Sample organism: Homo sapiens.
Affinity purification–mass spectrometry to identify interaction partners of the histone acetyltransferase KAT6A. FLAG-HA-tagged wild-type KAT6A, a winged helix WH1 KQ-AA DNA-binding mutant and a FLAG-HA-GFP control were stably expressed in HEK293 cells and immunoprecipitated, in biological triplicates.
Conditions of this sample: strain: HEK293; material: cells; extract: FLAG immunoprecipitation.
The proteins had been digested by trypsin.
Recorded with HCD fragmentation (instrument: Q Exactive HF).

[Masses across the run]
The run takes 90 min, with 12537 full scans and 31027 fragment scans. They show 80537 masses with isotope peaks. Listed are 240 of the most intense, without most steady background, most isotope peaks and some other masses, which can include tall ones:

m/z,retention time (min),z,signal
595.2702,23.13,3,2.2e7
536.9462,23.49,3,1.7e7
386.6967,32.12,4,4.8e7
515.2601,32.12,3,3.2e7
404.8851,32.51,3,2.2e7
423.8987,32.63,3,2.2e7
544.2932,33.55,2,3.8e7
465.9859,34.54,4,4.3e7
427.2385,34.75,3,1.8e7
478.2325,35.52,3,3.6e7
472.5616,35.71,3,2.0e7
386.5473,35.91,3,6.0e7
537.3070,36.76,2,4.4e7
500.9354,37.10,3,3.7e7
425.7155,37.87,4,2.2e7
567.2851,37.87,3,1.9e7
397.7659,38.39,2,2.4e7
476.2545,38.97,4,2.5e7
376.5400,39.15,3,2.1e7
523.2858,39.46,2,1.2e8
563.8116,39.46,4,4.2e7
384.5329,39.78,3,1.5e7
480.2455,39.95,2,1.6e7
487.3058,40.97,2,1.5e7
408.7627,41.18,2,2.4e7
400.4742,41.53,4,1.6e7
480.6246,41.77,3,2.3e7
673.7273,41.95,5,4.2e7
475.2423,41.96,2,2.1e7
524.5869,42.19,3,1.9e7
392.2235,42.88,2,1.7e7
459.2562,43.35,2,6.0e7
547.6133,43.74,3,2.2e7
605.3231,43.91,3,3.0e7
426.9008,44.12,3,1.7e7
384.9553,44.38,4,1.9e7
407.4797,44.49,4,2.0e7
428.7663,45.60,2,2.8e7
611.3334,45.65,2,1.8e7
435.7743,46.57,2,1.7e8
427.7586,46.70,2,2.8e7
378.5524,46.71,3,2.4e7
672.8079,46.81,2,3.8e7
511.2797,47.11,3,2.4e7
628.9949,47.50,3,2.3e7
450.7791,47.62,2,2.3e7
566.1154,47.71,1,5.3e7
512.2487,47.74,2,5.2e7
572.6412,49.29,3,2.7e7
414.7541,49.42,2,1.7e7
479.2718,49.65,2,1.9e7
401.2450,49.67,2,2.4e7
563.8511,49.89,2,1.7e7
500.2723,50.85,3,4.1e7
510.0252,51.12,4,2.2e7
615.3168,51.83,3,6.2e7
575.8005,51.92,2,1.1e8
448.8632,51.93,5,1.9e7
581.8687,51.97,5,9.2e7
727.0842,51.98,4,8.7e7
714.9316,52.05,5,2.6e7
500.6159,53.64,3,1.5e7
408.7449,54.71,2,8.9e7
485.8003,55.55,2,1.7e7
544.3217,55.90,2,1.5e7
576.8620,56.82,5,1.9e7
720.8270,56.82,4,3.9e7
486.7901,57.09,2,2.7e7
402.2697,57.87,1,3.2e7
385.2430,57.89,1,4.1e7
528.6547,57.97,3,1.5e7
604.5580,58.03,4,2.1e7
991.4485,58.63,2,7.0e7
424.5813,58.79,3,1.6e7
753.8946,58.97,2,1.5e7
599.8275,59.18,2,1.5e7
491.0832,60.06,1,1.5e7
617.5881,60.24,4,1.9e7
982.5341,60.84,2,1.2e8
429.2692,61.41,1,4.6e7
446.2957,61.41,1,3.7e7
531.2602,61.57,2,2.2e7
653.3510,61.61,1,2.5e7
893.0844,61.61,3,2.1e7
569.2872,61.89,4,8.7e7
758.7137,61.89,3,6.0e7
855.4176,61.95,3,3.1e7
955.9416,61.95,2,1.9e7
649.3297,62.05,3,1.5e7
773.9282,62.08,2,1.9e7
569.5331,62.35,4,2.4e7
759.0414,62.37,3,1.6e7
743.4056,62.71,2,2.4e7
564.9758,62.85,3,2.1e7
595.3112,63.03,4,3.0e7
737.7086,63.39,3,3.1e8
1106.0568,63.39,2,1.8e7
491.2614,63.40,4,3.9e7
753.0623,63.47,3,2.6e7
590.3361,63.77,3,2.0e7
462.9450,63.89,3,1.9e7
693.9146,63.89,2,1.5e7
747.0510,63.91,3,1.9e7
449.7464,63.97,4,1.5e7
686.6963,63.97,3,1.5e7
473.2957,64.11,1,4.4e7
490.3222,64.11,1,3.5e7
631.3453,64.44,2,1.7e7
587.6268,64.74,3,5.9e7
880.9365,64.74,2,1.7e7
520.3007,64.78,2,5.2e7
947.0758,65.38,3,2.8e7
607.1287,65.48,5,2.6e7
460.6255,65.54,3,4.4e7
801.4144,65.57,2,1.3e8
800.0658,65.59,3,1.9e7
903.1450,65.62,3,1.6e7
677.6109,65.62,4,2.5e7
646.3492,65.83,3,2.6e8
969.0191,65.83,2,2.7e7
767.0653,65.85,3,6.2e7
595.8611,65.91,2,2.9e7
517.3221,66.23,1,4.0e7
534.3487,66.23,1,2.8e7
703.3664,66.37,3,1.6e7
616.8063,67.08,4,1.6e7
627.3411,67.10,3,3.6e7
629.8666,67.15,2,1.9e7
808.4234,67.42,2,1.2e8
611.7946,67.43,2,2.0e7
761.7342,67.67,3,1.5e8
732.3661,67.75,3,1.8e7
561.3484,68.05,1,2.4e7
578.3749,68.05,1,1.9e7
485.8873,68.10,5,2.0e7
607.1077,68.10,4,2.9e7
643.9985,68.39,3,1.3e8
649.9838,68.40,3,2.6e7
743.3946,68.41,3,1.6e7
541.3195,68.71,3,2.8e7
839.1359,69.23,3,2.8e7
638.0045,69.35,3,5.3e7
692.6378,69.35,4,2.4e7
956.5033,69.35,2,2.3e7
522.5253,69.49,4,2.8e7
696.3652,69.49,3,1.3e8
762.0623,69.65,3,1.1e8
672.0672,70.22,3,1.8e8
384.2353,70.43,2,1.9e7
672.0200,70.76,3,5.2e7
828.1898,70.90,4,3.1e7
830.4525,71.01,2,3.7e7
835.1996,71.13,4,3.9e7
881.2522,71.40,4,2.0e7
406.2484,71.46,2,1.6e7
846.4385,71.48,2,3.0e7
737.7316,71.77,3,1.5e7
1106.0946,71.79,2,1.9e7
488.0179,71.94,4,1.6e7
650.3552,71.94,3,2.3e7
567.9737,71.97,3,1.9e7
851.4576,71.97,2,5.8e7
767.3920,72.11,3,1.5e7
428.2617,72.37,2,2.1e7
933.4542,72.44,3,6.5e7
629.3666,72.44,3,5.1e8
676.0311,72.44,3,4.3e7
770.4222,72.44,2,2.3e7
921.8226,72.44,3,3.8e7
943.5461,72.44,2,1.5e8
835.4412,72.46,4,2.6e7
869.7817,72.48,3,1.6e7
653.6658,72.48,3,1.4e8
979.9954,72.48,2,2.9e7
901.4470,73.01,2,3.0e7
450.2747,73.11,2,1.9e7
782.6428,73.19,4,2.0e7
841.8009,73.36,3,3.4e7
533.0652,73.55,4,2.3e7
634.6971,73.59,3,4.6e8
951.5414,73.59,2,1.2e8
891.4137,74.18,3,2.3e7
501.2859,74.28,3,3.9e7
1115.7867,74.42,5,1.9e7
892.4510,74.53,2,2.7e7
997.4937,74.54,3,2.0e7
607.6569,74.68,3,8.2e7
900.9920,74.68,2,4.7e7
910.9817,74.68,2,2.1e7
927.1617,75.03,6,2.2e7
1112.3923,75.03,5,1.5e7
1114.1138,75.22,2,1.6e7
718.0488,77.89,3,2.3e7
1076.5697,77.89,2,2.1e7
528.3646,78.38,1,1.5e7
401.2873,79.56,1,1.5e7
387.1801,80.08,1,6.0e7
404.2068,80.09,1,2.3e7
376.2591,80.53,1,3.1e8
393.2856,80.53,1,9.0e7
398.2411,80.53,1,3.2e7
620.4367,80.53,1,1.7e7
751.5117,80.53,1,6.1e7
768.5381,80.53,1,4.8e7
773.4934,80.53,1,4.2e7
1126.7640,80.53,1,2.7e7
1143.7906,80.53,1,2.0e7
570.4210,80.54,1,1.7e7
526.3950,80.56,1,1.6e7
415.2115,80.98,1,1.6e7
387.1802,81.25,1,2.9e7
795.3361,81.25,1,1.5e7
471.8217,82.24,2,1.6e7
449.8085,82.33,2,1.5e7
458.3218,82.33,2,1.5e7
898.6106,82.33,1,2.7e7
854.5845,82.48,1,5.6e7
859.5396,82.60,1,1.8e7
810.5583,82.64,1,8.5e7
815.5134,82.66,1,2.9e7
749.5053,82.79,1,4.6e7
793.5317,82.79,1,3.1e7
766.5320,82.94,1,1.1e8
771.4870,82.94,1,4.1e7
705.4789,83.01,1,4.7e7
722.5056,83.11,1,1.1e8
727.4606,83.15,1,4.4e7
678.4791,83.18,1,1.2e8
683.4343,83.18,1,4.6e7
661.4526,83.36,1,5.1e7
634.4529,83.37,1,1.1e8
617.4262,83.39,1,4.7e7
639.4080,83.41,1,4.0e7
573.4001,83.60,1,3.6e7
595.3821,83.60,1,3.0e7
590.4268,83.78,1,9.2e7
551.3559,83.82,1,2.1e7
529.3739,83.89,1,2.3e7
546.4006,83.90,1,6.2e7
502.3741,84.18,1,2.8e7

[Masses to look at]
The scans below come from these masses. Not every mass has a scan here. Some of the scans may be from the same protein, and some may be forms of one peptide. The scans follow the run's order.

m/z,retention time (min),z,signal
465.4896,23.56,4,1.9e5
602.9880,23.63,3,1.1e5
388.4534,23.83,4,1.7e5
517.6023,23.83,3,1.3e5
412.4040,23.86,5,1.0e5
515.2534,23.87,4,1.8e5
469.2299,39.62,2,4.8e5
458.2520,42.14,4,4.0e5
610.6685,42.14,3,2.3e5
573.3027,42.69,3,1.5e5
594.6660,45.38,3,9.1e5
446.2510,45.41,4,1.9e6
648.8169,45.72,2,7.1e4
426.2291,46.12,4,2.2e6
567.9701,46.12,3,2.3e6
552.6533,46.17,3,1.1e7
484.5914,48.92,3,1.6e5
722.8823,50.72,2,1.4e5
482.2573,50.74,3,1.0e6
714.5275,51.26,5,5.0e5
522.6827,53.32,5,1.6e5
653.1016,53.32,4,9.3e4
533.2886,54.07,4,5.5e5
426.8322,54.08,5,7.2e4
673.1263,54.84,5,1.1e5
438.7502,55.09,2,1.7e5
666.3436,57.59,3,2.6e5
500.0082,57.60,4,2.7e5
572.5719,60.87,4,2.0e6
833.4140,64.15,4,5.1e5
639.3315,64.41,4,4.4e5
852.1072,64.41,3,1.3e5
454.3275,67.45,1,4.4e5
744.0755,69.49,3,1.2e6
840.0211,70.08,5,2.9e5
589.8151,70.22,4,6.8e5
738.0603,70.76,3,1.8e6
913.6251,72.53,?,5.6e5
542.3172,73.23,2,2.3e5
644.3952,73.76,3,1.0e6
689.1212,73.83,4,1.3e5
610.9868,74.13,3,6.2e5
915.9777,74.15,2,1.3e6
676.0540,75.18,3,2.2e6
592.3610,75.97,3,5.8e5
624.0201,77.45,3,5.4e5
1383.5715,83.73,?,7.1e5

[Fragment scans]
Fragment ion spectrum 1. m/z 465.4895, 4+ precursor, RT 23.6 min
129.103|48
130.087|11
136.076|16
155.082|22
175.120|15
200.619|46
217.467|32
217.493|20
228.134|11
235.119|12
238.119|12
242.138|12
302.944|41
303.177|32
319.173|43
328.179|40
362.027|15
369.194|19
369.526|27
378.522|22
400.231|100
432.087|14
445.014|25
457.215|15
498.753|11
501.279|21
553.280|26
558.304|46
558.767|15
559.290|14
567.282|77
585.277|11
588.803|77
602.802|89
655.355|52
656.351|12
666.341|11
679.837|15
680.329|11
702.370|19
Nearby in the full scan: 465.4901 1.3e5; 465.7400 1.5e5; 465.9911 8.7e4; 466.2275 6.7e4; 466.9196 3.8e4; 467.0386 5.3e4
Explained peaks: 175.120 is y1 +R; 303.177 is y3 +AG; 400.231 is y4 +P; 200.619 is y4^2; 501.279 is y5 +T; 558.304 is y6 +G; 655.355 is y7 +P; 328.179 is y7^2; 666.341 is y14^2; 457.215 is b4; 585.277 is b6 +AG; 498.753 is b10^2; 567.282 is b11^2 +H; 378.522 is b11^3; 602.802 is b12^2 +A; 679.837 is b14^2 +PG; 242.138 is y5-H2O^2; 319.173 is y7-H2O^2; 558.767 is b11-NH3^2; 155.082 is int PG; 235.119 is int PH
Plausible peptides: {"DRGQAGASRPHAPGTPAGR": "99%"}
Protein: a variant or close relative of ATP-dependent RNA helicase DDX54 (DDX54, Q8TDD1)

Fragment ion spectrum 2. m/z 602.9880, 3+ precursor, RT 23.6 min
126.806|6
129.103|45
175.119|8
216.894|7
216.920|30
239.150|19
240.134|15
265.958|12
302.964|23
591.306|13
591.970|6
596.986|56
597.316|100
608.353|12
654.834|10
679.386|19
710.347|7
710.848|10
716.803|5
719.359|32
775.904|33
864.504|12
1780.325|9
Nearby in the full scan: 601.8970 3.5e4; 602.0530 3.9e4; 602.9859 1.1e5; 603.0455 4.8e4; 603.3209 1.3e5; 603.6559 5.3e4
Explained peaks: 175.119 is y1 +R; 608.353 is y5; 679.386 is y6 +A; 864.504 is y8 +GK; 597.316 is y11^2 +NSQ; 654.834 is y12^2 +D; 719.359 is y13^2 +E; 775.904 is y14^2 +I; 710.848 is y13-NH3^2; 239.150 is b2-H2O; 240.134 is b2-NH3; 710.347 is b6-H2O; 591.306 is b11-H2O^2; 596.986 is precursor-H2O^3
Plausible peptides: {"QKIEDNSQGKAFASKR": "99%"}
Protein: Transcription factor E2F7 (E2F7, Q96AV8)

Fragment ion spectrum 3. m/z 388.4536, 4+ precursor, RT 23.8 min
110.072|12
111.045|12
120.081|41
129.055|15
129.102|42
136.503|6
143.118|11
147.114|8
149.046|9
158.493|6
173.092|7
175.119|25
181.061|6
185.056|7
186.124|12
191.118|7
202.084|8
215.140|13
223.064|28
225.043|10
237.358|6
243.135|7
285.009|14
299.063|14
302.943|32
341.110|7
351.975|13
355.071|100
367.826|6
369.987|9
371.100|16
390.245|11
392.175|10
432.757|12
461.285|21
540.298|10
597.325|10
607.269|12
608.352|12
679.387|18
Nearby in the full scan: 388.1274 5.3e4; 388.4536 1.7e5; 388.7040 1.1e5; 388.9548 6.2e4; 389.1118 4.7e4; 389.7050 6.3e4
Against scan 2, this peptide measures about 256.16 Da lighter. The peaks in common include scan 2's y1, y5, y6 and y11^2.
Explained peaks: 175.119 is y1 +R; 390.245 is y3 +SK; 461.285 is y4 +A; 608.352 is y5 +F; 679.387 is y6 +A; 432.757 is y8^2 +GK; 540.298 is y10^2 +SQ; 597.325 is y11^2 +N; 243.135 is b2 +IE; 215.140 is a2; 120.081 is imm(F)
Plausible peptides: {"IEDNSQGKAFASKR": "99%"}
Protein: Transcription factor E2F7 (E2F7, Q96AV8)

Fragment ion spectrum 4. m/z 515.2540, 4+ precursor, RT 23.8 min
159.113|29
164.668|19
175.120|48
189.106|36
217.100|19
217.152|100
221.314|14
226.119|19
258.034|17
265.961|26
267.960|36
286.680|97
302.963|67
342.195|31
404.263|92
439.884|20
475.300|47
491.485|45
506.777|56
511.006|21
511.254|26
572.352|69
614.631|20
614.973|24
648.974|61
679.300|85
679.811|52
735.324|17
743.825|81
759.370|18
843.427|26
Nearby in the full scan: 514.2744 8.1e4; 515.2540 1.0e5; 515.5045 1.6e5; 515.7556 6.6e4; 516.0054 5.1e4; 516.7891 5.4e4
Explained peaks: 175.120 is y1 +R; 404.263 is y3 +TK; 475.300 is y4 +A; 572.352 is y5 +P; 286.680 is y5^2; 614.631 is y15^3; 648.974 is y16^3 +C; 217.100 is b2 +LC; 759.370 is b6; 679.300 is b11^2; 743.825 is b12^2 +E; 342.195 is y6-H2O^2; 735.324 is b12-NH3^2; 189.106 is a2; 511.006 is precursor-NH3^4; 226.119 is int PQ; 511.254 is precursor-NH3^4 13C
Plausible peptides: {"LCEERKPQEEDEPATKR": "99%"}
Protein: Transcription factor E2F7 (E2F7, Q96AV8)

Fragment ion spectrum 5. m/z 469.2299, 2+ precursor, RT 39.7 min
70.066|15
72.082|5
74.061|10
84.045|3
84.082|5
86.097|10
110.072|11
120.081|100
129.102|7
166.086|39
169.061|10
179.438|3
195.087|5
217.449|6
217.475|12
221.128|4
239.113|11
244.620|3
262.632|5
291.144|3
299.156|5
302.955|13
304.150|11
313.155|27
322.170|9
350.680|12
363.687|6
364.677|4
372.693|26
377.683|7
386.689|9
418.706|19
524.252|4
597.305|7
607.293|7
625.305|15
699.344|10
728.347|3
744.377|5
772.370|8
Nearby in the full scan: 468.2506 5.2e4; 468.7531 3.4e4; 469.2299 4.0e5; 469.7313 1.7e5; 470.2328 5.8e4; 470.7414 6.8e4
Explained peaks: 166.086 is y1 +F; 313.155 is y2 +F; 699.344 is y5 +RET; 418.706 is y6^2 +H; 239.113 is b2 +TH; 524.252 is b4 +RE; 262.632 is b4^2; 625.305 is b5 +T; 772.370 is b6 +F; 386.689 is b6^2; 607.293 is b5-H2O; 304.150 is b5-H2O^2; 377.683 is b6-H2O^2; 74.061 is a1; 597.305 is a5; 744.377 is a6; 84.045 is imm(E-H2O); 110.072 is imm(H); 120.081 is imm(F)
Plausible peptides: {"THRETFF": "95%"}
Protein: Transcription factor E2F7 (E2F7, Q96AV8)

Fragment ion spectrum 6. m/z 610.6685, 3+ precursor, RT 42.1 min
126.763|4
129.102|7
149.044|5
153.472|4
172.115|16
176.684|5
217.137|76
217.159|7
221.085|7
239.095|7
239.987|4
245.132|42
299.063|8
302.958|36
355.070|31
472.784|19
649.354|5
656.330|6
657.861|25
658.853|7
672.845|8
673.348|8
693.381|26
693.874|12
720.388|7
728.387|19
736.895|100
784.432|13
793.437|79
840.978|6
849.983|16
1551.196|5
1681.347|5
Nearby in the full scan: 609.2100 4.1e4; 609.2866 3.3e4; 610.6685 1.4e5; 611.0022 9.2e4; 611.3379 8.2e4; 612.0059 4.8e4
Explained peaks: 472.784 is y7^2; 657.861 is y11^2; 693.381 is y12^2 +A; 736.895 is y13^2 +S; 793.437 is y14^2 +I; 849.983 is y15^2 +L; 245.132 is b2 +ML; 129.102 is y1-H2O; 649.354 is y11-NH3^2; 728.387 is y13-NH3^2; 784.432 is y14-H2O^2; 840.978 is y15-H2O^2; 217.137 is a2
Plausible peptides: {"MLISAASPDIRDREKK": "90%"}
Protein: Transcription factor E2F7 (E2F7, Q96AV8)

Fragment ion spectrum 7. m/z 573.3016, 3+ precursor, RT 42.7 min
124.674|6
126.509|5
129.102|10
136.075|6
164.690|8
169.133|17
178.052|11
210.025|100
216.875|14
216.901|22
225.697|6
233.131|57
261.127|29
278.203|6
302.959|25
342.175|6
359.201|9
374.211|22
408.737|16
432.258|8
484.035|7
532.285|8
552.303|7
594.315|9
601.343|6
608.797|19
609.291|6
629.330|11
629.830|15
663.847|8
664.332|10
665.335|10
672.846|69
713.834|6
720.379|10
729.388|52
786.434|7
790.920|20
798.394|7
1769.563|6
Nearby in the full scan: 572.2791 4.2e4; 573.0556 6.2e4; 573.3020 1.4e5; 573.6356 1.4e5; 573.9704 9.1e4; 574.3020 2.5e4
Explained peaks: 432.258 is y3 +REK; 408.737 is y6^2 +IRD; 629.330 is y11^2; 672.846 is y12^2 +S; 729.388 is y13^2 +I; 261.127 is b2 +M[Oxidation]L; 374.211 is b3 +I; 532.285 is b5 +SA; 129.102 is y1-H2O; 663.847 is y12-H2O^2; 664.332 is y12-NH3^2; 720.379 is y13-H2O^2; 233.131 is a2; 629.830 is y11^2 13C
Plausible peptides: {"M[Oxidation]LISAASPDIRDREK": "90%"}
Protein: Transcription factor E2F7 (E2F7, Q96AV8)

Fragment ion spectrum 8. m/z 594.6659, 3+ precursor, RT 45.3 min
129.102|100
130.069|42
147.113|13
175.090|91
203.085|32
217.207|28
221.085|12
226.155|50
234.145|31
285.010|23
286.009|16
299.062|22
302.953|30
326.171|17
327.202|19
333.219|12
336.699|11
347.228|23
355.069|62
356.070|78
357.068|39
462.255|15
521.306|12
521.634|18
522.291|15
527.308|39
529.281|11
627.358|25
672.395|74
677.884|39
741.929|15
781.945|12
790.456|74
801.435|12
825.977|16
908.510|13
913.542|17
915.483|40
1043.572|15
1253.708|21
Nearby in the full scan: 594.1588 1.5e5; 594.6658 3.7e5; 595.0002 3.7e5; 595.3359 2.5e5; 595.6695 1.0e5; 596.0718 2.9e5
Explained peaks: 147.113 is y1 +K; 234.145 is y2 +S; 347.228 is y3 +L; 462.255 is y4 +D; 672.395 is y6 +PI; 336.699 is y6^2; 801.435 is y7 +E; 915.483 is y8 +N; 1043.572 is y9 +K; 522.291 is y9^2; 1253.708 is y11 +PI; 627.358 is y11^2; 677.884 is y12^2 +T; 741.929 is y13^2 +K; 790.456 is y14^2 +P; 527.308 is y14^3; 825.977 is y15^2 +A; 203.085 is b2 +MA; 529.281 is b5 +PKT; 129.102 is y1-H2O; 781.945 is y14-NH3^2; 175.090 is a2; 226.155 is int PK; 326.171 is int PID; 327.202 is int PKT
Plausible peptides: {"MAPKTPIKNEPIDLSK": "99%"}
Protein: Transcription factor E2F7 (E2F7, Q96AV8)

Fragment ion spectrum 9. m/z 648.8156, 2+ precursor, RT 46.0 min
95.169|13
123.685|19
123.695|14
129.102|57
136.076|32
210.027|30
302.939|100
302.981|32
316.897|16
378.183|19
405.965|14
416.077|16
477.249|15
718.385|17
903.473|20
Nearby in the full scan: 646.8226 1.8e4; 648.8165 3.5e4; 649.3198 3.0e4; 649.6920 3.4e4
Explained peaks: 378.183 is y3 +C[Carbamidomethyl]AK; 477.249 is y4 +V; 718.385 is y6 +IQ; 903.473 is y8 +GQ; 129.102 is y1-H2O; 136.076 is imm(Y)
Plausible peptides: {"ETYGQIQVC[Carbamidomethyl]AK": "90%"}
Protein: Transcription factor E2F7 (E2F7, Q96AV8)

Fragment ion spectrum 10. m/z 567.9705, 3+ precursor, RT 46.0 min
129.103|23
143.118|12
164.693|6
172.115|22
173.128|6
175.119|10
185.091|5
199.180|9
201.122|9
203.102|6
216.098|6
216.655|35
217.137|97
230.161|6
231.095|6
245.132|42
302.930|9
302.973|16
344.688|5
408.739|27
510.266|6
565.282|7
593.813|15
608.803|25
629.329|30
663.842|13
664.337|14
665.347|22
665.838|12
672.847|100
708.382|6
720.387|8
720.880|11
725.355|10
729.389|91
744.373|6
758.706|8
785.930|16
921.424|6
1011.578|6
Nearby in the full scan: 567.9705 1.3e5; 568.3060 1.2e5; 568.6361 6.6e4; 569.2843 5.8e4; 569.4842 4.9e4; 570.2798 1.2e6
Against scan 7, this peptide measures about 15.99 Da lighter. The peaks in common include scan 7's y6^2, y11^2, y12^2 and y13^2. Moved by the same mass: scan 7's b2 to 245.132.
Explained peaks: 408.739 is y6^2; 593.813 is y10^2; 629.329 is y11^2 +A; 672.847 is y12^2 +S; 729.389 is y13^2 +I; 785.930 is y14^2 +L; 245.132 is b2 +ML; 129.103 is y1-H2O; 663.842 is y12-H2O^2; 664.337 is y12-NH3^2; 720.387 is y13-H2O^2; 720.880 is y13-NH3^2; 217.137 is a2; 173.128 is int IS-CO; 185.091 is int SP; 201.122 is int IS
Plausible peptides: {"MLISAASPDIRDREK": "90%"}
Protein: Transcription factor E2F7 (E2F7, Q96AV8)

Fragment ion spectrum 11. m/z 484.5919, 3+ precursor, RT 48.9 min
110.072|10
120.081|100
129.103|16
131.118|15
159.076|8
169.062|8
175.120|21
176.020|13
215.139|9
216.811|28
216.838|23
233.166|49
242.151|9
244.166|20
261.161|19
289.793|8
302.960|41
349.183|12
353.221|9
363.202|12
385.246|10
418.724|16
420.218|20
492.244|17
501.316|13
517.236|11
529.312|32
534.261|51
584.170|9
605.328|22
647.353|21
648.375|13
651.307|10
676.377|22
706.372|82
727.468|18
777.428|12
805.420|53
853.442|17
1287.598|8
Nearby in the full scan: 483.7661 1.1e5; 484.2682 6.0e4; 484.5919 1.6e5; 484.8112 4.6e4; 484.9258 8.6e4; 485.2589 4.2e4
Explained peaks: 175.120 is y1 +R; 349.183 is y3 +SS; 420.218 is y4 +A; 534.261 is y5 +N; 647.353 is y6 +I; 529.312 is b5; 676.377 is b6 +F; 805.420 is b7 +E; 517.236 is y5-NH3; 501.316 is a5; 777.428 is a7; 120.081 is imm(F)
Plausible peptides: {"SRATIFEINASSR": "99%"}
Protein: ATP-dependent RNA helicase DDX54 (DDX54, Q8TDD1)
Another precursor seems to contribute: IFTIESTR, 2+, precursor 483.77. Ions: 261.161 is b2; 363.202 is y3; 492.244 is y4; 605.328 is y5; 706.372 is y6; 853.442 is y7

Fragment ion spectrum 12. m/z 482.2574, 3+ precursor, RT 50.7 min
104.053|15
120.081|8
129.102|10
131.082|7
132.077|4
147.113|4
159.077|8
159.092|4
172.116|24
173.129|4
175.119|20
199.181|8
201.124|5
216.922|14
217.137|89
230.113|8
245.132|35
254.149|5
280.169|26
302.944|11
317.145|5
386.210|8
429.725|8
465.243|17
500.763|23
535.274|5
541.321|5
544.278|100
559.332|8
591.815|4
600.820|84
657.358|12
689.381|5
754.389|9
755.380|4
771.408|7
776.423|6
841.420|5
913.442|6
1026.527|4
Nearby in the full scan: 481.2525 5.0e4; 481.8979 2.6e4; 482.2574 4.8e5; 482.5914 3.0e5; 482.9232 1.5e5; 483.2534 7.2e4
Compared with scan 10, the neutral mass is about 257.14 Da lighter. Recurring here: that scan's b2. Shifted by that mass, divided by the ion's charge: that scan's y6^2 to 280.169 (y4^2 here), y10^2 to 465.243 (y8^2 here), y11^2 to 500.763 (y9^2 here), y12^2 to 544.278 (y10^2 here), y13^2 to 600.820 (y11^2 here).
Explained peaks: 175.119 is y1 +R; 559.332 is y4 +IRD; 280.169 is y4^2; 386.210 is y6^2 +PD; 429.725 is y7^2 +S; 465.243 is y8^2 +A; 500.763 is y9^2 +A; 544.278 is y10^2 +S; 600.820 is y11^2 +I; 657.358 is y12^2 +L; 245.132 is b2 +ML; 771.408 is b8; 541.321 is y4-H2O; 754.389 is y6-NH3; 841.420 is y7-NH3; 535.274 is y10-H2O^2; 591.815 is y11-H2O^2; 217.137 is a2; 131.082 is int SA-CO; 159.077 is int SA; 173.129 is int IS-CO; 201.124 is int IS; 230.113 is int SAA; 317.145 is int SAAS; 104.053 is imm(M)
Plausible peptides: {"MLISAASPDIRDR": "99%"}
Protein: Transcription factor E2F7 (E2F7, Q96AV8)

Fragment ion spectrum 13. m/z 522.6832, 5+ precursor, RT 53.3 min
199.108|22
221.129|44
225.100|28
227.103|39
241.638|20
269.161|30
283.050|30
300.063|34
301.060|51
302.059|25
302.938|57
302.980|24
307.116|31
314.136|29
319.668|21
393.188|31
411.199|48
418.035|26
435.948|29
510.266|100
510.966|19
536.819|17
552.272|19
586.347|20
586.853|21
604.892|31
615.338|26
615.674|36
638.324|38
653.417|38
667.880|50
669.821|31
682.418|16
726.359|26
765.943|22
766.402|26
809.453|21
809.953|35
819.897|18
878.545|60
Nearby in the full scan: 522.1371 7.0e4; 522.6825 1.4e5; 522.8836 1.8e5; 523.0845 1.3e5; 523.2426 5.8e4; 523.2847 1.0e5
Explained peaks: 269.161 is y2 +LH; 682.418 is y6; 878.545 is y8 +PV; 536.819 is y10^2 +GH; 586.347 is y11^2 +V; 667.880 is y12^2 +Y; 765.943 is y14^2 +PV; 510.966 is y14^3; 809.453 is y15^2 +S; 615.338 is y17^3 +PE; 225.100 is b2 +SH; 411.199 is b4 +SV; 510.266 is b5 +V; 638.324 is b6 +Q; 319.668 is b6^2; 393.188 is b4-H2O; 199.108 is int PE-CO; 227.103 is int PE; 314.136 is int PES; 586.853 is y11^2 13C; 615.674 is y17^3 13C; 809.953 is y15^2 13C
Plausible peptides: {"SHSVVQQPESPVYVGHPVSVVKLH": "99%"}
Protein: Transcription factor E2F7 (E2F7, Q96AV8)

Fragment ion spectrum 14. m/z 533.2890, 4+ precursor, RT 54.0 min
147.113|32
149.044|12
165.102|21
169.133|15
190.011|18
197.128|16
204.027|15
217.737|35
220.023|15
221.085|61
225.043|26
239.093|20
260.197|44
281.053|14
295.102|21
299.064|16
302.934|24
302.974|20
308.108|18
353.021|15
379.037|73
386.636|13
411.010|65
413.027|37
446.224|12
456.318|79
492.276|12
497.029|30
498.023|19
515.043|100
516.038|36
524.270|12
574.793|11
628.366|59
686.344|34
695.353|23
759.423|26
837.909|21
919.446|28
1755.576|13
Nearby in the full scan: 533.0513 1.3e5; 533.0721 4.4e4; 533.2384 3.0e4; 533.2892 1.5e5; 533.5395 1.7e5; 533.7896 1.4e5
Explained peaks: 147.113 is y1 +K; 260.197 is y2 +L; 456.318 is y4 +PV; 628.366 is y6 +GD; 919.446 is b7; 524.270 is b8^2 +K; 574.793 is b9^2 +T; 695.353 is b12^2 +PGS; 837.909 is b15^2 +LGD; 686.344 is b12-H2O^2
Plausible peptides: {"THRETFFKTPGSLGDPVLK": "90%"}
Protein: Transcription factor E2F7 (E2F7, Q96AV8)

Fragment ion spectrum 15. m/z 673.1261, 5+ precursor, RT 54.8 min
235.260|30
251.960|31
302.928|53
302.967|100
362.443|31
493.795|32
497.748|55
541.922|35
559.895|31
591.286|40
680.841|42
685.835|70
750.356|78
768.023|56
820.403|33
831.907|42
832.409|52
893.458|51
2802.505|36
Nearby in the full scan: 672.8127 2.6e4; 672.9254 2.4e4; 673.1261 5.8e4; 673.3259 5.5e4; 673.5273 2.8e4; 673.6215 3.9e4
Explained peaks: 591.286 is y4; 685.835 is y11^2; 750.356 is y12^2 +E; 497.748 is b9^2
Plausible peptides: {"TVNKHGDEIITSTTSNYETQTFSSKTEWR isolated at M+1": "60%"}
Protein: Pre-mRNA-processing-splicing factor 8 (PRPF8, Q6P2Q9), if the peptide is right

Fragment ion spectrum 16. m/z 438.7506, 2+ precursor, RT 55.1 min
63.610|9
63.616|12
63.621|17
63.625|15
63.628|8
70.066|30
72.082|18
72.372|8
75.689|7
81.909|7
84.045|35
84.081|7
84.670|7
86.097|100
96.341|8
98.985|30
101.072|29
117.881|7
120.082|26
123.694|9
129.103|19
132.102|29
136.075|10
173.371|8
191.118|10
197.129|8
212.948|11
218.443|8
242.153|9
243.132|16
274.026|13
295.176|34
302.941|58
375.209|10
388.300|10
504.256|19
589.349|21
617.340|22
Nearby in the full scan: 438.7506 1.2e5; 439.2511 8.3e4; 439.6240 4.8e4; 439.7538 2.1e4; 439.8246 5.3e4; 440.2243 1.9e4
Explained peaks: 132.102 is y1 +L; 375.209 is b3 +AFR; 504.256 is b4 +E; 617.340 is b5 +I; 243.132 is y2-NH3; 191.118 is a2; 589.349 is a5; 84.045 is imm(E-H2O); 86.097 is imm(L/I); 101.072 is imm(Q); 120.082 is imm(F)
Plausible peptides: {"AFREIQL": "95%"}
Protein: Ribosome biogenesis protein NOP53 (NOP53, Q9NZM5)

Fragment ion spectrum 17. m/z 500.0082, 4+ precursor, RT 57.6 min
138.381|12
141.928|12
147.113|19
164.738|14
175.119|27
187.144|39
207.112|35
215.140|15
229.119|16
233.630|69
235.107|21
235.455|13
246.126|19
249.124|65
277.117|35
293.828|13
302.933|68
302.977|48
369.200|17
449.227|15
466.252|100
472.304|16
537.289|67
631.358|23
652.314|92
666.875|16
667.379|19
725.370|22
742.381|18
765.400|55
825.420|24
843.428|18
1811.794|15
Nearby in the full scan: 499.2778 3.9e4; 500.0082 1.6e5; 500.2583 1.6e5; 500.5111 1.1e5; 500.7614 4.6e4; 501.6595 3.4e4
Explained peaks: 175.119 is y1 +R; 369.200 is y3 +GH; 466.252 is y4 +P; 233.630 is y4^2; 537.289 is y5 +A; 652.314 is y6 +D; 765.400 is y7 +I; 277.117 is b2 +FE; 843.428 is b15^2; 449.227 is y4-NH3; 249.124 is a2; 187.144 is int TI-CO; 215.140 is int TI; 229.119 is int ID
Plausible peptides: {"FETSKYYVTIIDAPGHR": "99%"}
Protein: Elongation factor 1-alpha 1 (EEF1A1, P68104) (or a close relative)

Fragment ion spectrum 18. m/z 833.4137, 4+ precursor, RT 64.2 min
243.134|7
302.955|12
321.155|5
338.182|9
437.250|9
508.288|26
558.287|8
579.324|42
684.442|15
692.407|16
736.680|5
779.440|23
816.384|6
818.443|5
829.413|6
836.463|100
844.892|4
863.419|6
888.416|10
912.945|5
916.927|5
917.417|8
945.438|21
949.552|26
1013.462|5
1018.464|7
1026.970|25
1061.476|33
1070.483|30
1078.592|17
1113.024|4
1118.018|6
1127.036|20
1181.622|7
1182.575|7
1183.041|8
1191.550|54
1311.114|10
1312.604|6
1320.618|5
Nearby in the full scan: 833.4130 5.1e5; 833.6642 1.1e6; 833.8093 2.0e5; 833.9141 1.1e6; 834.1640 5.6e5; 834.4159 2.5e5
Explained peaks: 338.182 is y2 +YR; 437.250 is y3 +V; 508.288 is y4 +A; 579.324 is y5 +A; 692.407 is y6 +L; 779.440 is y7 +S; 836.463 is y8 +G; 949.552 is y9 +I; 1078.592 is y10 +E; 558.287 is b5; 829.413 is b8 +PSS; 816.384 is b14^2; 844.892 is b15^2 +G; 888.416 is b16^2 +S; 916.927 is b17^2 +G; 945.438 is b18^2 +G; 1026.970 is b19^2 +Y; 1070.483 is b20^2 +S; 1127.036 is b21^2 +L; 1191.550 is b22^2 +E; 321.155 is y2-NH3; 818.443 is y8-H2O; 1018.464 is b19-NH3^2; 1061.476 is b20-H2O^2; 1118.018 is b21-H2O^2; 1183.041 is b22-NH3^2; 1311.114 is b25-H2O^2; 243.134 is int LE
Plausible peptides: {"KVNSEPSSPYREEQGSGGYSLEIGSLAAVYR": "99%"}
Protein: Transcription factor E2F7 (E2F7, Q96AV8)

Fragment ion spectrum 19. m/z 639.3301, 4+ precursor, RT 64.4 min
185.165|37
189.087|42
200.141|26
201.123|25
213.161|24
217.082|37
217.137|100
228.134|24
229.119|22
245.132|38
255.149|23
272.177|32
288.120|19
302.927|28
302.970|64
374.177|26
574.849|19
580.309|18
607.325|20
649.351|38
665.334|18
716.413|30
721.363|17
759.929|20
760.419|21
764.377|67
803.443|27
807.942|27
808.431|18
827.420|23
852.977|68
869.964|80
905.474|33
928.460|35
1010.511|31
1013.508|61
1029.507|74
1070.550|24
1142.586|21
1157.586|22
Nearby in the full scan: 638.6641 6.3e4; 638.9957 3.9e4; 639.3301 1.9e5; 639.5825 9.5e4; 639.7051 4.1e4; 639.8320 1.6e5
Explained peaks: 649.351 is y6; 764.377 is y7 +D; 1010.511 is y9 +FV; 1157.586 is y10 +F; 869.964 is y15^2; 580.309 is y15^3; 905.474 is y16^2 +A; 1013.508 is y18^2 +SE; 189.087 is b2 +TS; 374.177 is y7-NH3^2; 228.134 is int GGL; 288.120 is int SEA
Plausible peptides: {"TSGGLLSEAPNEKLFFVDTGSKEK": "90%"}
Protein: Ribosome biogenesis protein NOP53 (NOP53, Q9NZM5)

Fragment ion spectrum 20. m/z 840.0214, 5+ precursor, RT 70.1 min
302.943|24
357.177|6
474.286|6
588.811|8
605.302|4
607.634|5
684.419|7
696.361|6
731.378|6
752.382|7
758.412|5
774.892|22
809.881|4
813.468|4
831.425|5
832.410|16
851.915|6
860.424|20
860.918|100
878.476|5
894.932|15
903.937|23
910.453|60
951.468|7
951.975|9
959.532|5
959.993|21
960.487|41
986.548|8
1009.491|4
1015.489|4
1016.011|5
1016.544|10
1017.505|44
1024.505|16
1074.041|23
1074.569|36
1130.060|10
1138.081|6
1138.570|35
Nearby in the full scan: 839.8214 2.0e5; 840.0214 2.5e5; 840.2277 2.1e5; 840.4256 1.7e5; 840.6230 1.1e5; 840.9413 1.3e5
Explained peaks: 588.811 is y9^2; 731.378 is y12^2 +AVD; 774.892 is y13^2 +S; 832.410 is y14^2 +D; 860.918 is y15^2 +G; 910.453 is y16^2 +V; 959.993 is y17^2 +V; 1017.505 is y18^2 +D; 1074.041 is y19^2 +L; 1138.081 is y20^2 +Q; 474.286 is b4; 684.419 is b6 +PI; 813.468 is b7 +E; 752.382 is b13^2; 860.424 is b15^2 +TD; 903.937 is b16^2 +S; 960.487 is b17^2 +L; 1024.505 is b18^2 +Q; 1138.570 is b20^2 +LD; 851.915 is b15-NH3^2; 894.932 is b16-H2O^2; 951.468 is b17-H2O^2; 951.975 is b17-NH3^2; 1015.489 is b18-H2O^2; 1016.011 is b18-NH3^2; 1130.060 is b20-NH3^2; 357.177 is int IEN
Plausible peptides: {"GLFRPIENKDDAFTDSLQLDVVGDSAVDEFEKQRPSR isolated at M+2": "90%"}
Protein: Transcription factor E2F7 (E2F7, Q96AV8)

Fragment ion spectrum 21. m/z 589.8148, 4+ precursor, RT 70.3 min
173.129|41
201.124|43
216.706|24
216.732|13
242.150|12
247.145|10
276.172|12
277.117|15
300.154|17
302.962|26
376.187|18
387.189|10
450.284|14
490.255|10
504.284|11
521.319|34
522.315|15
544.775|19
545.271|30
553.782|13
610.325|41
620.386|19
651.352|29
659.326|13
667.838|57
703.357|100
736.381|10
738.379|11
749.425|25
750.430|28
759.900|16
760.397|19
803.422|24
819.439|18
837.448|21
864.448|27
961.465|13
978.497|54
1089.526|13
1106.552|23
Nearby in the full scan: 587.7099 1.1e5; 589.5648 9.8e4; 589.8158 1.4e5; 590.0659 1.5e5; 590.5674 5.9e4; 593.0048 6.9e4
Explained peaks: none made
Plausible peptides: unidentified

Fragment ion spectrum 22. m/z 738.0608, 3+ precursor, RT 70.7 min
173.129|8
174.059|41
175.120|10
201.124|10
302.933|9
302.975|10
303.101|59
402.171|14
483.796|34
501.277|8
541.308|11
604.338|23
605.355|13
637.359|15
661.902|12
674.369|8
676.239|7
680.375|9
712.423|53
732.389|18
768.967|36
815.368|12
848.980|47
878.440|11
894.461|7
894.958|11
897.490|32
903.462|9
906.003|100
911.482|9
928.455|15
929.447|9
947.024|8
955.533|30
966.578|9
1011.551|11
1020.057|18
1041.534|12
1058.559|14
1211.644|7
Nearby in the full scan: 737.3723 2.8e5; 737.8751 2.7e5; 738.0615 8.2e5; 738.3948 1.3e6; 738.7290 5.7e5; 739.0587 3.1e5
Explained peaks: 175.120 is y1 +R; 966.578 is y8; 483.796 is y8^2; 541.308 is y9^2 +D; 605.355 is y10^2 +K; 661.902 is y11^2 +L; 712.423 is y12^2 +T; 768.967 is y13^2 +L; 848.980 is y14^2 +C[Carbamidomethyl]; 906.003 is y15^2 +N; 604.338 is y15^3; 955.533 is y16^2 +V; 637.359 is y16^3; 1020.057 is y17^2 +E; 680.375 is y17^3; 174.059 is b1 +[Acetyl]-M; 303.101 is b2 +E; 402.171 is b3 +V; 676.239 is b5 +NC[Carbamidomethyl]; 897.490 is y15-NH3^2; 947.024 is y16-NH3^2; 1011.551 is y17-NH3^2; 732.389 is precursor-NH3^3; 173.129 is int IS-CO; 201.124 is int IS
Plausible peptides: {"[Acetyl]-MEVNC[Carbamidomethyl]LTLKDLISPRQPR": "99%"}
Protein: Transcription factor E2F7 (E2F7, Q96AV8)

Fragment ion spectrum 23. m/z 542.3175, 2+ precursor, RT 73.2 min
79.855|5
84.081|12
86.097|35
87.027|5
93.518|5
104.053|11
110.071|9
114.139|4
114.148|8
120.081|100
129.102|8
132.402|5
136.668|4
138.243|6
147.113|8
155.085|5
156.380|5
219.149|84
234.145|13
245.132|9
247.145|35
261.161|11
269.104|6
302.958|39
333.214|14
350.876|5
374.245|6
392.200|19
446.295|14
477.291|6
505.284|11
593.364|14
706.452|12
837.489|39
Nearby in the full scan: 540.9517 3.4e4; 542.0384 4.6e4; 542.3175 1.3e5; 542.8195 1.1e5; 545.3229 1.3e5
Explained peaks: 147.113 is y1 +K; 234.145 is y2 +S; 333.214 is y3 +V; 446.295 is y4 +L; 593.364 is y5 +F; 706.452 is y6 +L; 837.489 is y7 +M; 247.145 is b2 +FV; 129.102 is y1-H2O; 219.149 is a2; 245.132 is int ML; 261.161 is int LF; 374.245 is int LFL; 392.200 is int MLF; 505.284 is int MLFL; 84.081 is imm(K-NH3); 86.097 is imm(L/I); 104.053 is imm(M); 120.081 is imm(F)
Plausible peptides: {"FVMLFLVSK": "99%"}
Protein: Transcription factor E2F7 (E2F7, Q96AV8)

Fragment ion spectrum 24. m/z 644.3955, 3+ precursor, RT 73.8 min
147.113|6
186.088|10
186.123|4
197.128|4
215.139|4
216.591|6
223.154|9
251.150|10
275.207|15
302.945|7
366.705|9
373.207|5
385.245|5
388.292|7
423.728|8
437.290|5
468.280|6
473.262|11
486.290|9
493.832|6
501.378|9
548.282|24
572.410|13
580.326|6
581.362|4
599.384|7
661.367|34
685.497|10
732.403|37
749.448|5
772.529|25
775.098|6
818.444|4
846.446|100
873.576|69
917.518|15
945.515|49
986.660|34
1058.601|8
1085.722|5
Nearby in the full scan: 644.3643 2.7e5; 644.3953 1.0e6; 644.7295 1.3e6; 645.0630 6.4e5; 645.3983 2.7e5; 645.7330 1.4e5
Explained peaks: 147.113 is y1 +K; 275.207 is y2 +K; 388.292 is y3 +I; 501.378 is y4 +L; 572.410 is y5 +A; 685.497 is y6 +L; 772.529 is y7 +S; 873.576 is y8 +T; 437.290 is y8^2; 986.660 is y9 +L; 493.832 is y9^2; 1085.722 is y10 +V; 548.282 is b4; 661.367 is b5 +I; 732.403 is b6 +A; 366.705 is b6^2; 846.446 is b7 +N; 423.728 is b7^2; 945.515 is b8 +V; 473.262 is b8^2; 1058.601 is b9 +L; 580.326 is b10^2 +T; 917.518 is a8; 186.088 is int AN; 197.128 is int LT-H2O; 215.139 is int LT; 373.207 is int TSLA; 385.245 is int SLAL
Plausible peptides: {"RLYDIANVLTSLALIKK": "99%"}
Protein: Transcription factor E2F7 (E2F7, Q96AV8)

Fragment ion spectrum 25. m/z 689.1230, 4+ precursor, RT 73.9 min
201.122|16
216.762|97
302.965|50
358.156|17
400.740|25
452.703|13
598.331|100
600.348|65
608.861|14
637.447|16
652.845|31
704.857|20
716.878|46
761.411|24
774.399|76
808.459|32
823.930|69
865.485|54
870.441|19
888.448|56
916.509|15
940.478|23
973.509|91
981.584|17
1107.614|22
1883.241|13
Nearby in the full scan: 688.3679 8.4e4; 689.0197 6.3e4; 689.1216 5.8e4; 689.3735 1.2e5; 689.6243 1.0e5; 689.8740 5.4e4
Explained peaks: 400.740 is y6^2; 652.845 is y10^2; 716.878 is y11^2 +Q; 774.399 is y12^2 +D; 823.930 is y13^2 +V; 888.448 is y14^2 +E; 973.509 is y16^2 +GL; 598.331 is b5; 808.459 is b7 +PL; 865.485 is b8 +G; 1107.614 is b10 +LE
Plausible peptides: {"RLAQEPLGLEVDQFLEDVRLQER": "90%"}
Protein: Ribosome biogenesis protein NOP53 (NOP53, Q9NZM5)

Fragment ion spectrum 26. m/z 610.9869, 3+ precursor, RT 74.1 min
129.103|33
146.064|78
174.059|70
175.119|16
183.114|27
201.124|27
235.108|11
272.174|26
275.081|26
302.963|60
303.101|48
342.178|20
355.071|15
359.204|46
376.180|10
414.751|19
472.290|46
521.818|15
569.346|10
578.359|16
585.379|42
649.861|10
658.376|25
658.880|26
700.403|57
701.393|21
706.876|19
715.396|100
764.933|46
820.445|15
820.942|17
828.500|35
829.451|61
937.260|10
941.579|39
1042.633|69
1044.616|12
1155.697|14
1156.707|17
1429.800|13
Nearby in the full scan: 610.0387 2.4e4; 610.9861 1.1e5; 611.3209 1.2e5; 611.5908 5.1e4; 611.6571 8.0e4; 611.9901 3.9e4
Against scan 22, this peptide measures about 381.22 Da lighter. Recurring here: that scan's b1, b2 and y1. Moved by the same mass, divided by the ion's charge: scan 22's y10^2 to 414.751 (y7^2 here), y12^2 to 521.818 (y9^2 here), y13^2 to 578.359 (y10^2 here), y14^2 to 658.376 (y11^2 here), y15^2 to 715.396 (y12^2 here).
Explained peaks: 175.119 is y1 +R; 272.174 is y2 +P; 359.204 is y3 +S; 472.290 is y4 +I; 585.379 is y5 +L; 700.403 is y6 +D; 828.500 is y7 +K; 414.751 is y7^2; 941.579 is y8 +L; 1042.633 is y9 +T; 521.818 is y9^2; 578.359 is y10^2 +L; 658.376 is y11^2 +C[Carbamidomethyl]; 1429.800 is y12 +N; 715.396 is y12^2; 764.933 is y13^2 +V; 829.451 is y14^2 +E; 174.059 is b1 +[Acetyl]-M; 303.101 is b2 +E; 342.178 is y3-NH3; 649.861 is y11-NH3^2; 706.876 is y12-NH3^2; 820.445 is y14-H2O^2; 820.942 is y14-NH3^2; 146.064 is a1; 183.114 is int IS-H2O; 201.124 is int IS; 275.081 is int NC[Carbamidomethyl]; 658.880 is y11^2 13C
Plausible peptides: {"[Acetyl]-MEVNC[Carbamidomethyl]LTLKDLISPR": "99%"}
Protein: Transcription factor E2F7 (E2F7, Q96AV8)

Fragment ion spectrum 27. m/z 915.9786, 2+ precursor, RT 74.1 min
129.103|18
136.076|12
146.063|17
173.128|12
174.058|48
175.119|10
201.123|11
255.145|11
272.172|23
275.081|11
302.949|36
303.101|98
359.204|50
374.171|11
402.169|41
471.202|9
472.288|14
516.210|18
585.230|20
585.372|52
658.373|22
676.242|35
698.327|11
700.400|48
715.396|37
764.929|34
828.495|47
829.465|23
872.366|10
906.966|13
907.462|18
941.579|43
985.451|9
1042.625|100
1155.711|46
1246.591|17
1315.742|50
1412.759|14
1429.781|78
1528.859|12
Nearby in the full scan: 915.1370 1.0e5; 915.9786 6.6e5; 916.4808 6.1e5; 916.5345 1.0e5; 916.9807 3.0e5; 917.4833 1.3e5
Same neutral mass as scan 26, at another charge and at about the same time. Recurring here: that scan's y6, y7, y8, y9, y11^2, y12, y12^2 and y13^2.
Explained peaks: 175.119 is y1 +R; 272.172 is y2 +P; 359.204 is y3 +S; 472.288 is y4 +I; 585.372 is y5 +L; 700.400 is y6 +D; 828.495 is y7 +K; 941.579 is y8 +L; 1042.625 is y9 +T; 1155.711 is y10 +L; 1315.742 is y11 +C[Carbamidomethyl]; 658.373 is y11^2; 1429.781 is y12 +N; 715.396 is y12^2; 1528.859 is y13 +V; 764.929 is y13^2; 174.058 is b1 +[Acetyl]-M; 303.101 is b2 +E; 402.169 is b3 +V; 516.210 is b4 +N; 676.242 is b5 +C[Carbamidomethyl]; 1246.591 is b10; 255.145 is y2-NH3; 1412.759 is y12-NH3; 872.366 is b7-H2O; 985.451 is b8-H2O; 146.063 is a1; 374.171 is a3; 906.966 is precursor-H2O^2; 907.462 is precursor-NH3^2; 173.128 is int IS-CO; 201.123 is int IS; 275.081 is int NC[Carbamidomethyl]
Plausible peptides: {"[Acetyl]-MEVNC[Carbamidomethyl]LTLKDLISPR": "99%"}
Protein: Transcription factor E2F7 (E2F7, Q96AV8)

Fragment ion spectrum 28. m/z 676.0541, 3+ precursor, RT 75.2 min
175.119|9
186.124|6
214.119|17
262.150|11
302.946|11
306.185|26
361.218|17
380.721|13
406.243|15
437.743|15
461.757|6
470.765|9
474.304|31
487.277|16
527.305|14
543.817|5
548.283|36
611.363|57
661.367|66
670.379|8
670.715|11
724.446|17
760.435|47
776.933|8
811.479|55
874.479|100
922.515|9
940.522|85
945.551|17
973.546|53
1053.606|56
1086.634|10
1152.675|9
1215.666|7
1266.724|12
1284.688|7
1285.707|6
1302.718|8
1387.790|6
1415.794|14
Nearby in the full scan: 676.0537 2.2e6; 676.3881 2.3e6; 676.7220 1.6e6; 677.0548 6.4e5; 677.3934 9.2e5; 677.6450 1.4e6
Explained peaks: 175.119 is y1 +R; 262.150 is y2 +S; 361.218 is y3 +V; 474.304 is y4 +L; 611.363 is y5 +H; 306.185 is y5^2; 724.446 is y6 +L; 811.479 is y7 +S; 406.243 is y7^2; 940.522 is y8 +E; 470.765 is y8^2; 1053.606 is y9 +L; 527.305 is y9^2; 1152.675 is y10 +V; 1266.724 is y11 +N; 548.283 is b4; 661.367 is b5 +I; 760.435 is b6 +V; 380.721 is b6^2; 874.479 is b7 +N; 437.743 is b7^2; 973.546 is b8 +V; 487.277 is b8^2; 1086.634 is b9 +L; 543.817 is b9^2; 1215.666 is b10 +E; 1302.718 is b11 +S; 1415.794 is b12 +L; 776.933 is b13^2 +H; 922.515 is y8-H2O; 461.757 is y8-H2O^2; 1284.688 is b11-H2O; 945.551 is a8; 1387.790 is a12; 670.379 is precursor-NH3^3; 186.124 is int VN-CO; 214.119 is int VN; 670.715 is precursor-NH3^3 13C
Plausible peptides: {"RIYDIVNVLESLHLVSR": "99%"}
Protein: Transcription factor E2F7 (E2F7, Q96AV8)

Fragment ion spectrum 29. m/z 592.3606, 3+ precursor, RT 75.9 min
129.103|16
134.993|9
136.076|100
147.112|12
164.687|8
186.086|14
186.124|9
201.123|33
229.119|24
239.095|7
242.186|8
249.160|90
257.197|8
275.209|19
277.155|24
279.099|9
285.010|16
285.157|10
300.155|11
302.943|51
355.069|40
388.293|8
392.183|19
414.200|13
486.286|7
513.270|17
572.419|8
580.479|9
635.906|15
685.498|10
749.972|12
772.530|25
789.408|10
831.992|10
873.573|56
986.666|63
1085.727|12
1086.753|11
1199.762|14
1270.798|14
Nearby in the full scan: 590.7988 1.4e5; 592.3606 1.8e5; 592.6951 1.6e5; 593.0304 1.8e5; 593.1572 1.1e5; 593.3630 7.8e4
Against scan 24, the neutral mass is about 156.10 Da lighter. Recurring here: that scan's y2, y3, y5, y6, y7, y8, y9 and y10. Moved by the same mass: scan 24's b4 to 392.183 (b3 here), b8 to 789.408 (b7 here).
Explained peaks: 147.112 is y1 +K; 275.209 is y2 +K; 388.293 is y3 +I; 572.419 is y5 +AL; 685.498 is y6 +L; 772.530 is y7 +S; 873.573 is y8 +T; 986.666 is y9 +L; 1085.727 is y10 +V; 1199.762 is y11 +N; 1270.798 is y12 +A; 635.906 is y12^2; 749.972 is y14^2 +DI; 277.155 is b2 +LY; 392.183 is b3 +D; 789.408 is b7; 129.103 is y1-H2O; 257.197 is y2-H2O; 249.160 is a2; 186.086 is int AN; 201.123 is int SL; 229.119 is int DI; 242.186 is int IK; 279.099 is int YD; 285.157 is int ANV; 300.155 is int DIA; 414.200 is int DIAN; 136.076 is imm(Y)
Plausible peptides: {"LYDIANVLTSLALIKK": "99%"}
Protein: Transcription factor E2F7 (E2F7, Q96AV8)

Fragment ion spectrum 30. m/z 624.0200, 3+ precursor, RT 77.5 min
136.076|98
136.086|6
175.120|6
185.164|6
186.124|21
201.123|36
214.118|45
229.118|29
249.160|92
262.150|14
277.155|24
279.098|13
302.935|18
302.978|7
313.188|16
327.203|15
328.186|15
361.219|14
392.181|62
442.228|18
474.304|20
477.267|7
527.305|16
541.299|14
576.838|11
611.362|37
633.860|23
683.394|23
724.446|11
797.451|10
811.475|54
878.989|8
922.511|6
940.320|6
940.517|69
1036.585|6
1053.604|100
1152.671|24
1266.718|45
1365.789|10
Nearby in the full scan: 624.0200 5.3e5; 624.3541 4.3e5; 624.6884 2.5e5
Compared with scan 28, this peptide measures about 156.10 Da lighter. Recurring here: scan 28's y5, y6, y7, y8, y9, y9^2, y10 and y11. Moved by the same mass: that scan's b4 to 392.181 (b3 here).
Explained peaks: 175.120 is y1 +R; 262.150 is y2 +S; 361.219 is y3 +V; 474.304 is y4 +L; 611.362 is y5 +H; 724.446 is y6 +L; 811.475 is y7 +S; 940.517 is y8 +E; 1053.604 is y9 +L; 527.305 is y9^2; 1152.671 is y10 +V; 576.838 is y10^2; 1266.718 is y11 +N; 633.860 is y11^2; 1365.789 is y12 +V; 683.394 is y12^2; 797.451 is y14^2 +DI; 878.989 is y15^2 +Y; 277.155 is b2 +IY; 392.181 is b3 +D; 922.511 is y8-H2O; 1036.585 is y9-NH3; 249.160 is a2; 186.124 is int VN-CO; 201.123 is int SL; 214.118 is int VN; 229.118 is int DI; 279.098 is int YD; 313.188 is int VNV; 327.203 is int IVN; 328.186 is int DIV; 442.228 is int DIVN; 136.076 is imm(Y)
Plausible peptides: {"IYDIVNVLESLHLVSR": "99%"}
Protein: Transcription factor E2F7 (E2F7, Q96AV8)

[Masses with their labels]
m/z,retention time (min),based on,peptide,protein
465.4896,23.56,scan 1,DRGQAGASRPHAPGTPAGR,a variant or close relative of DDX54
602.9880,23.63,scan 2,QKIEDNSQGKAFASKR,E2F7
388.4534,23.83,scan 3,IEDNSQGKAFASKR,E2F7
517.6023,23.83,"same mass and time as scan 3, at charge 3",IEDNSQGKAFASKR,E2F7
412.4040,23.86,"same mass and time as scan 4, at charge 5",LCEERKPQEEDEPATKR,E2F7
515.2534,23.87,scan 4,LCEERKPQEEDEPATKR,E2F7
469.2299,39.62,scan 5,THRETFF,E2F7
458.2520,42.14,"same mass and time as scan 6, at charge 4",MLISAASPDIRDREKK,E2F7
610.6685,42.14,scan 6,MLISAASPDIRDREKK,E2F7
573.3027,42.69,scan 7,M[Oxidation]LISAASPDIRDREK,E2F7
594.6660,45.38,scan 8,MAPKTPIKNEPIDLSK,E2F7
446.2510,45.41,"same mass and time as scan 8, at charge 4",MAPKTPIKNEPIDLSK,E2F7
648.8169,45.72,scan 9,ETYGQIQVC[Carbamidomethyl]AK,E2F7
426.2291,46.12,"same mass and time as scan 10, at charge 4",MLISAASPDIRDREK,E2F7
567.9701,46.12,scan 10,MLISAASPDIRDREK,E2F7
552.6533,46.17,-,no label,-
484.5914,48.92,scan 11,SRATIFEINASSR,DDX54
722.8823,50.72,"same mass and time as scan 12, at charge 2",MLISAASPDIRDR,E2F7
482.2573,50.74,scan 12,MLISAASPDIRDR,E2F7
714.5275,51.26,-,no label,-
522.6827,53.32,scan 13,SHSVVQQPESPVYVGHPVSVVKLH,E2F7
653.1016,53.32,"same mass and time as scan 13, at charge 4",SHSVVQQPESPVYVGHPVSVVKLH,E2F7
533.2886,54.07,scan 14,THRETFFKTPGSLGDPVLK,E2F7
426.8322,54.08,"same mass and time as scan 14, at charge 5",THRETFFKTPGSLGDPVLK,E2F7
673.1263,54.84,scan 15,TVNKHGDEIITSTTSNYETQTFSSKTEWR isolated at M+1 (uncertain),"PRPF8, if the peptide is right"
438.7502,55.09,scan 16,AFREIQL,NOP53
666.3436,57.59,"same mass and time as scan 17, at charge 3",FETSKYYVTIIDAPGHR,EEF1A1 (or a close relative)
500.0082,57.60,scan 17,FETSKYYVTIIDAPGHR,EEF1A1 (or a close relative)
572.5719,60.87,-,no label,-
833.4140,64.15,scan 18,KVNSEPSSPYREEQGSGGYSLEIGSLAAVYR,E2F7
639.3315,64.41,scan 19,TSGGLLSEAPNEKLFFVDTGSKEK,NOP53
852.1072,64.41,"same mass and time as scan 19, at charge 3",TSGGLLSEAPNEKLFFVDTGSKEK,NOP53
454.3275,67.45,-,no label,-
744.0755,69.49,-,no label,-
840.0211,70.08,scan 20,GLFRPIENKDDAFTDSLQLDVVGDSAVDEFEKQRPSR isolated at M+2,E2F7
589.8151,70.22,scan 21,no label,-
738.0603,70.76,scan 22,[Acetyl]-MEVNC[Carbamidomethyl]LTLKDLISPRQPR,E2F7
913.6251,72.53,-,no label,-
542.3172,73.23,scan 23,FVMLFLVSK,E2F7
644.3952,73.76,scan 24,RLYDIANVLTSLALIKK,E2F7
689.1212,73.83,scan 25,RLAQEPLGLEVDQFLEDVRLQER,NOP53
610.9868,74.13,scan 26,[Acetyl]-MEVNC[Carbamidomethyl]LTLKDLISPR,E2F7
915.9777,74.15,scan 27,[Acetyl]-MEVNC[Carbamidomethyl]LTLKDLISPR,E2F7
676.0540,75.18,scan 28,RIYDIVNVLESLHLVSR,E2F7
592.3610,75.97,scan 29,LYDIANVLTSLALIKK,E2F7
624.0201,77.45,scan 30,IYDIVNVLESLHLVSR,E2F7
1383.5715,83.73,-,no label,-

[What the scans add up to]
- Scans 1 and 11: 2 peptides of ATP-dependent RNA helicase DDX54 (DDX54, Q8TDD1) or of its close relatives.
- Scans 2, 3, 4, 5, 6, 7, 8, 9, 10, 12, 13, 14, 18, 20, 22, 23, 24, 26, 27, 28, 29 and 30: 20 peptides of Transcription factor E2F7 (E2F7, Q96AV8). These scans cover residues 1-18, 41-56, 89-104, 106-142, 185-201, 294-302, 334-350, 392-402, 423-469, 596-612, 831-854 and 868-886 of its 911 residues.
- Scans 16, 19 and 25: 3 peptides of Ribosome biogenesis protein NOP53 (NOP53, Q9NZM5). These scans cover residues 50-96 and 472-478 of its 478 residues.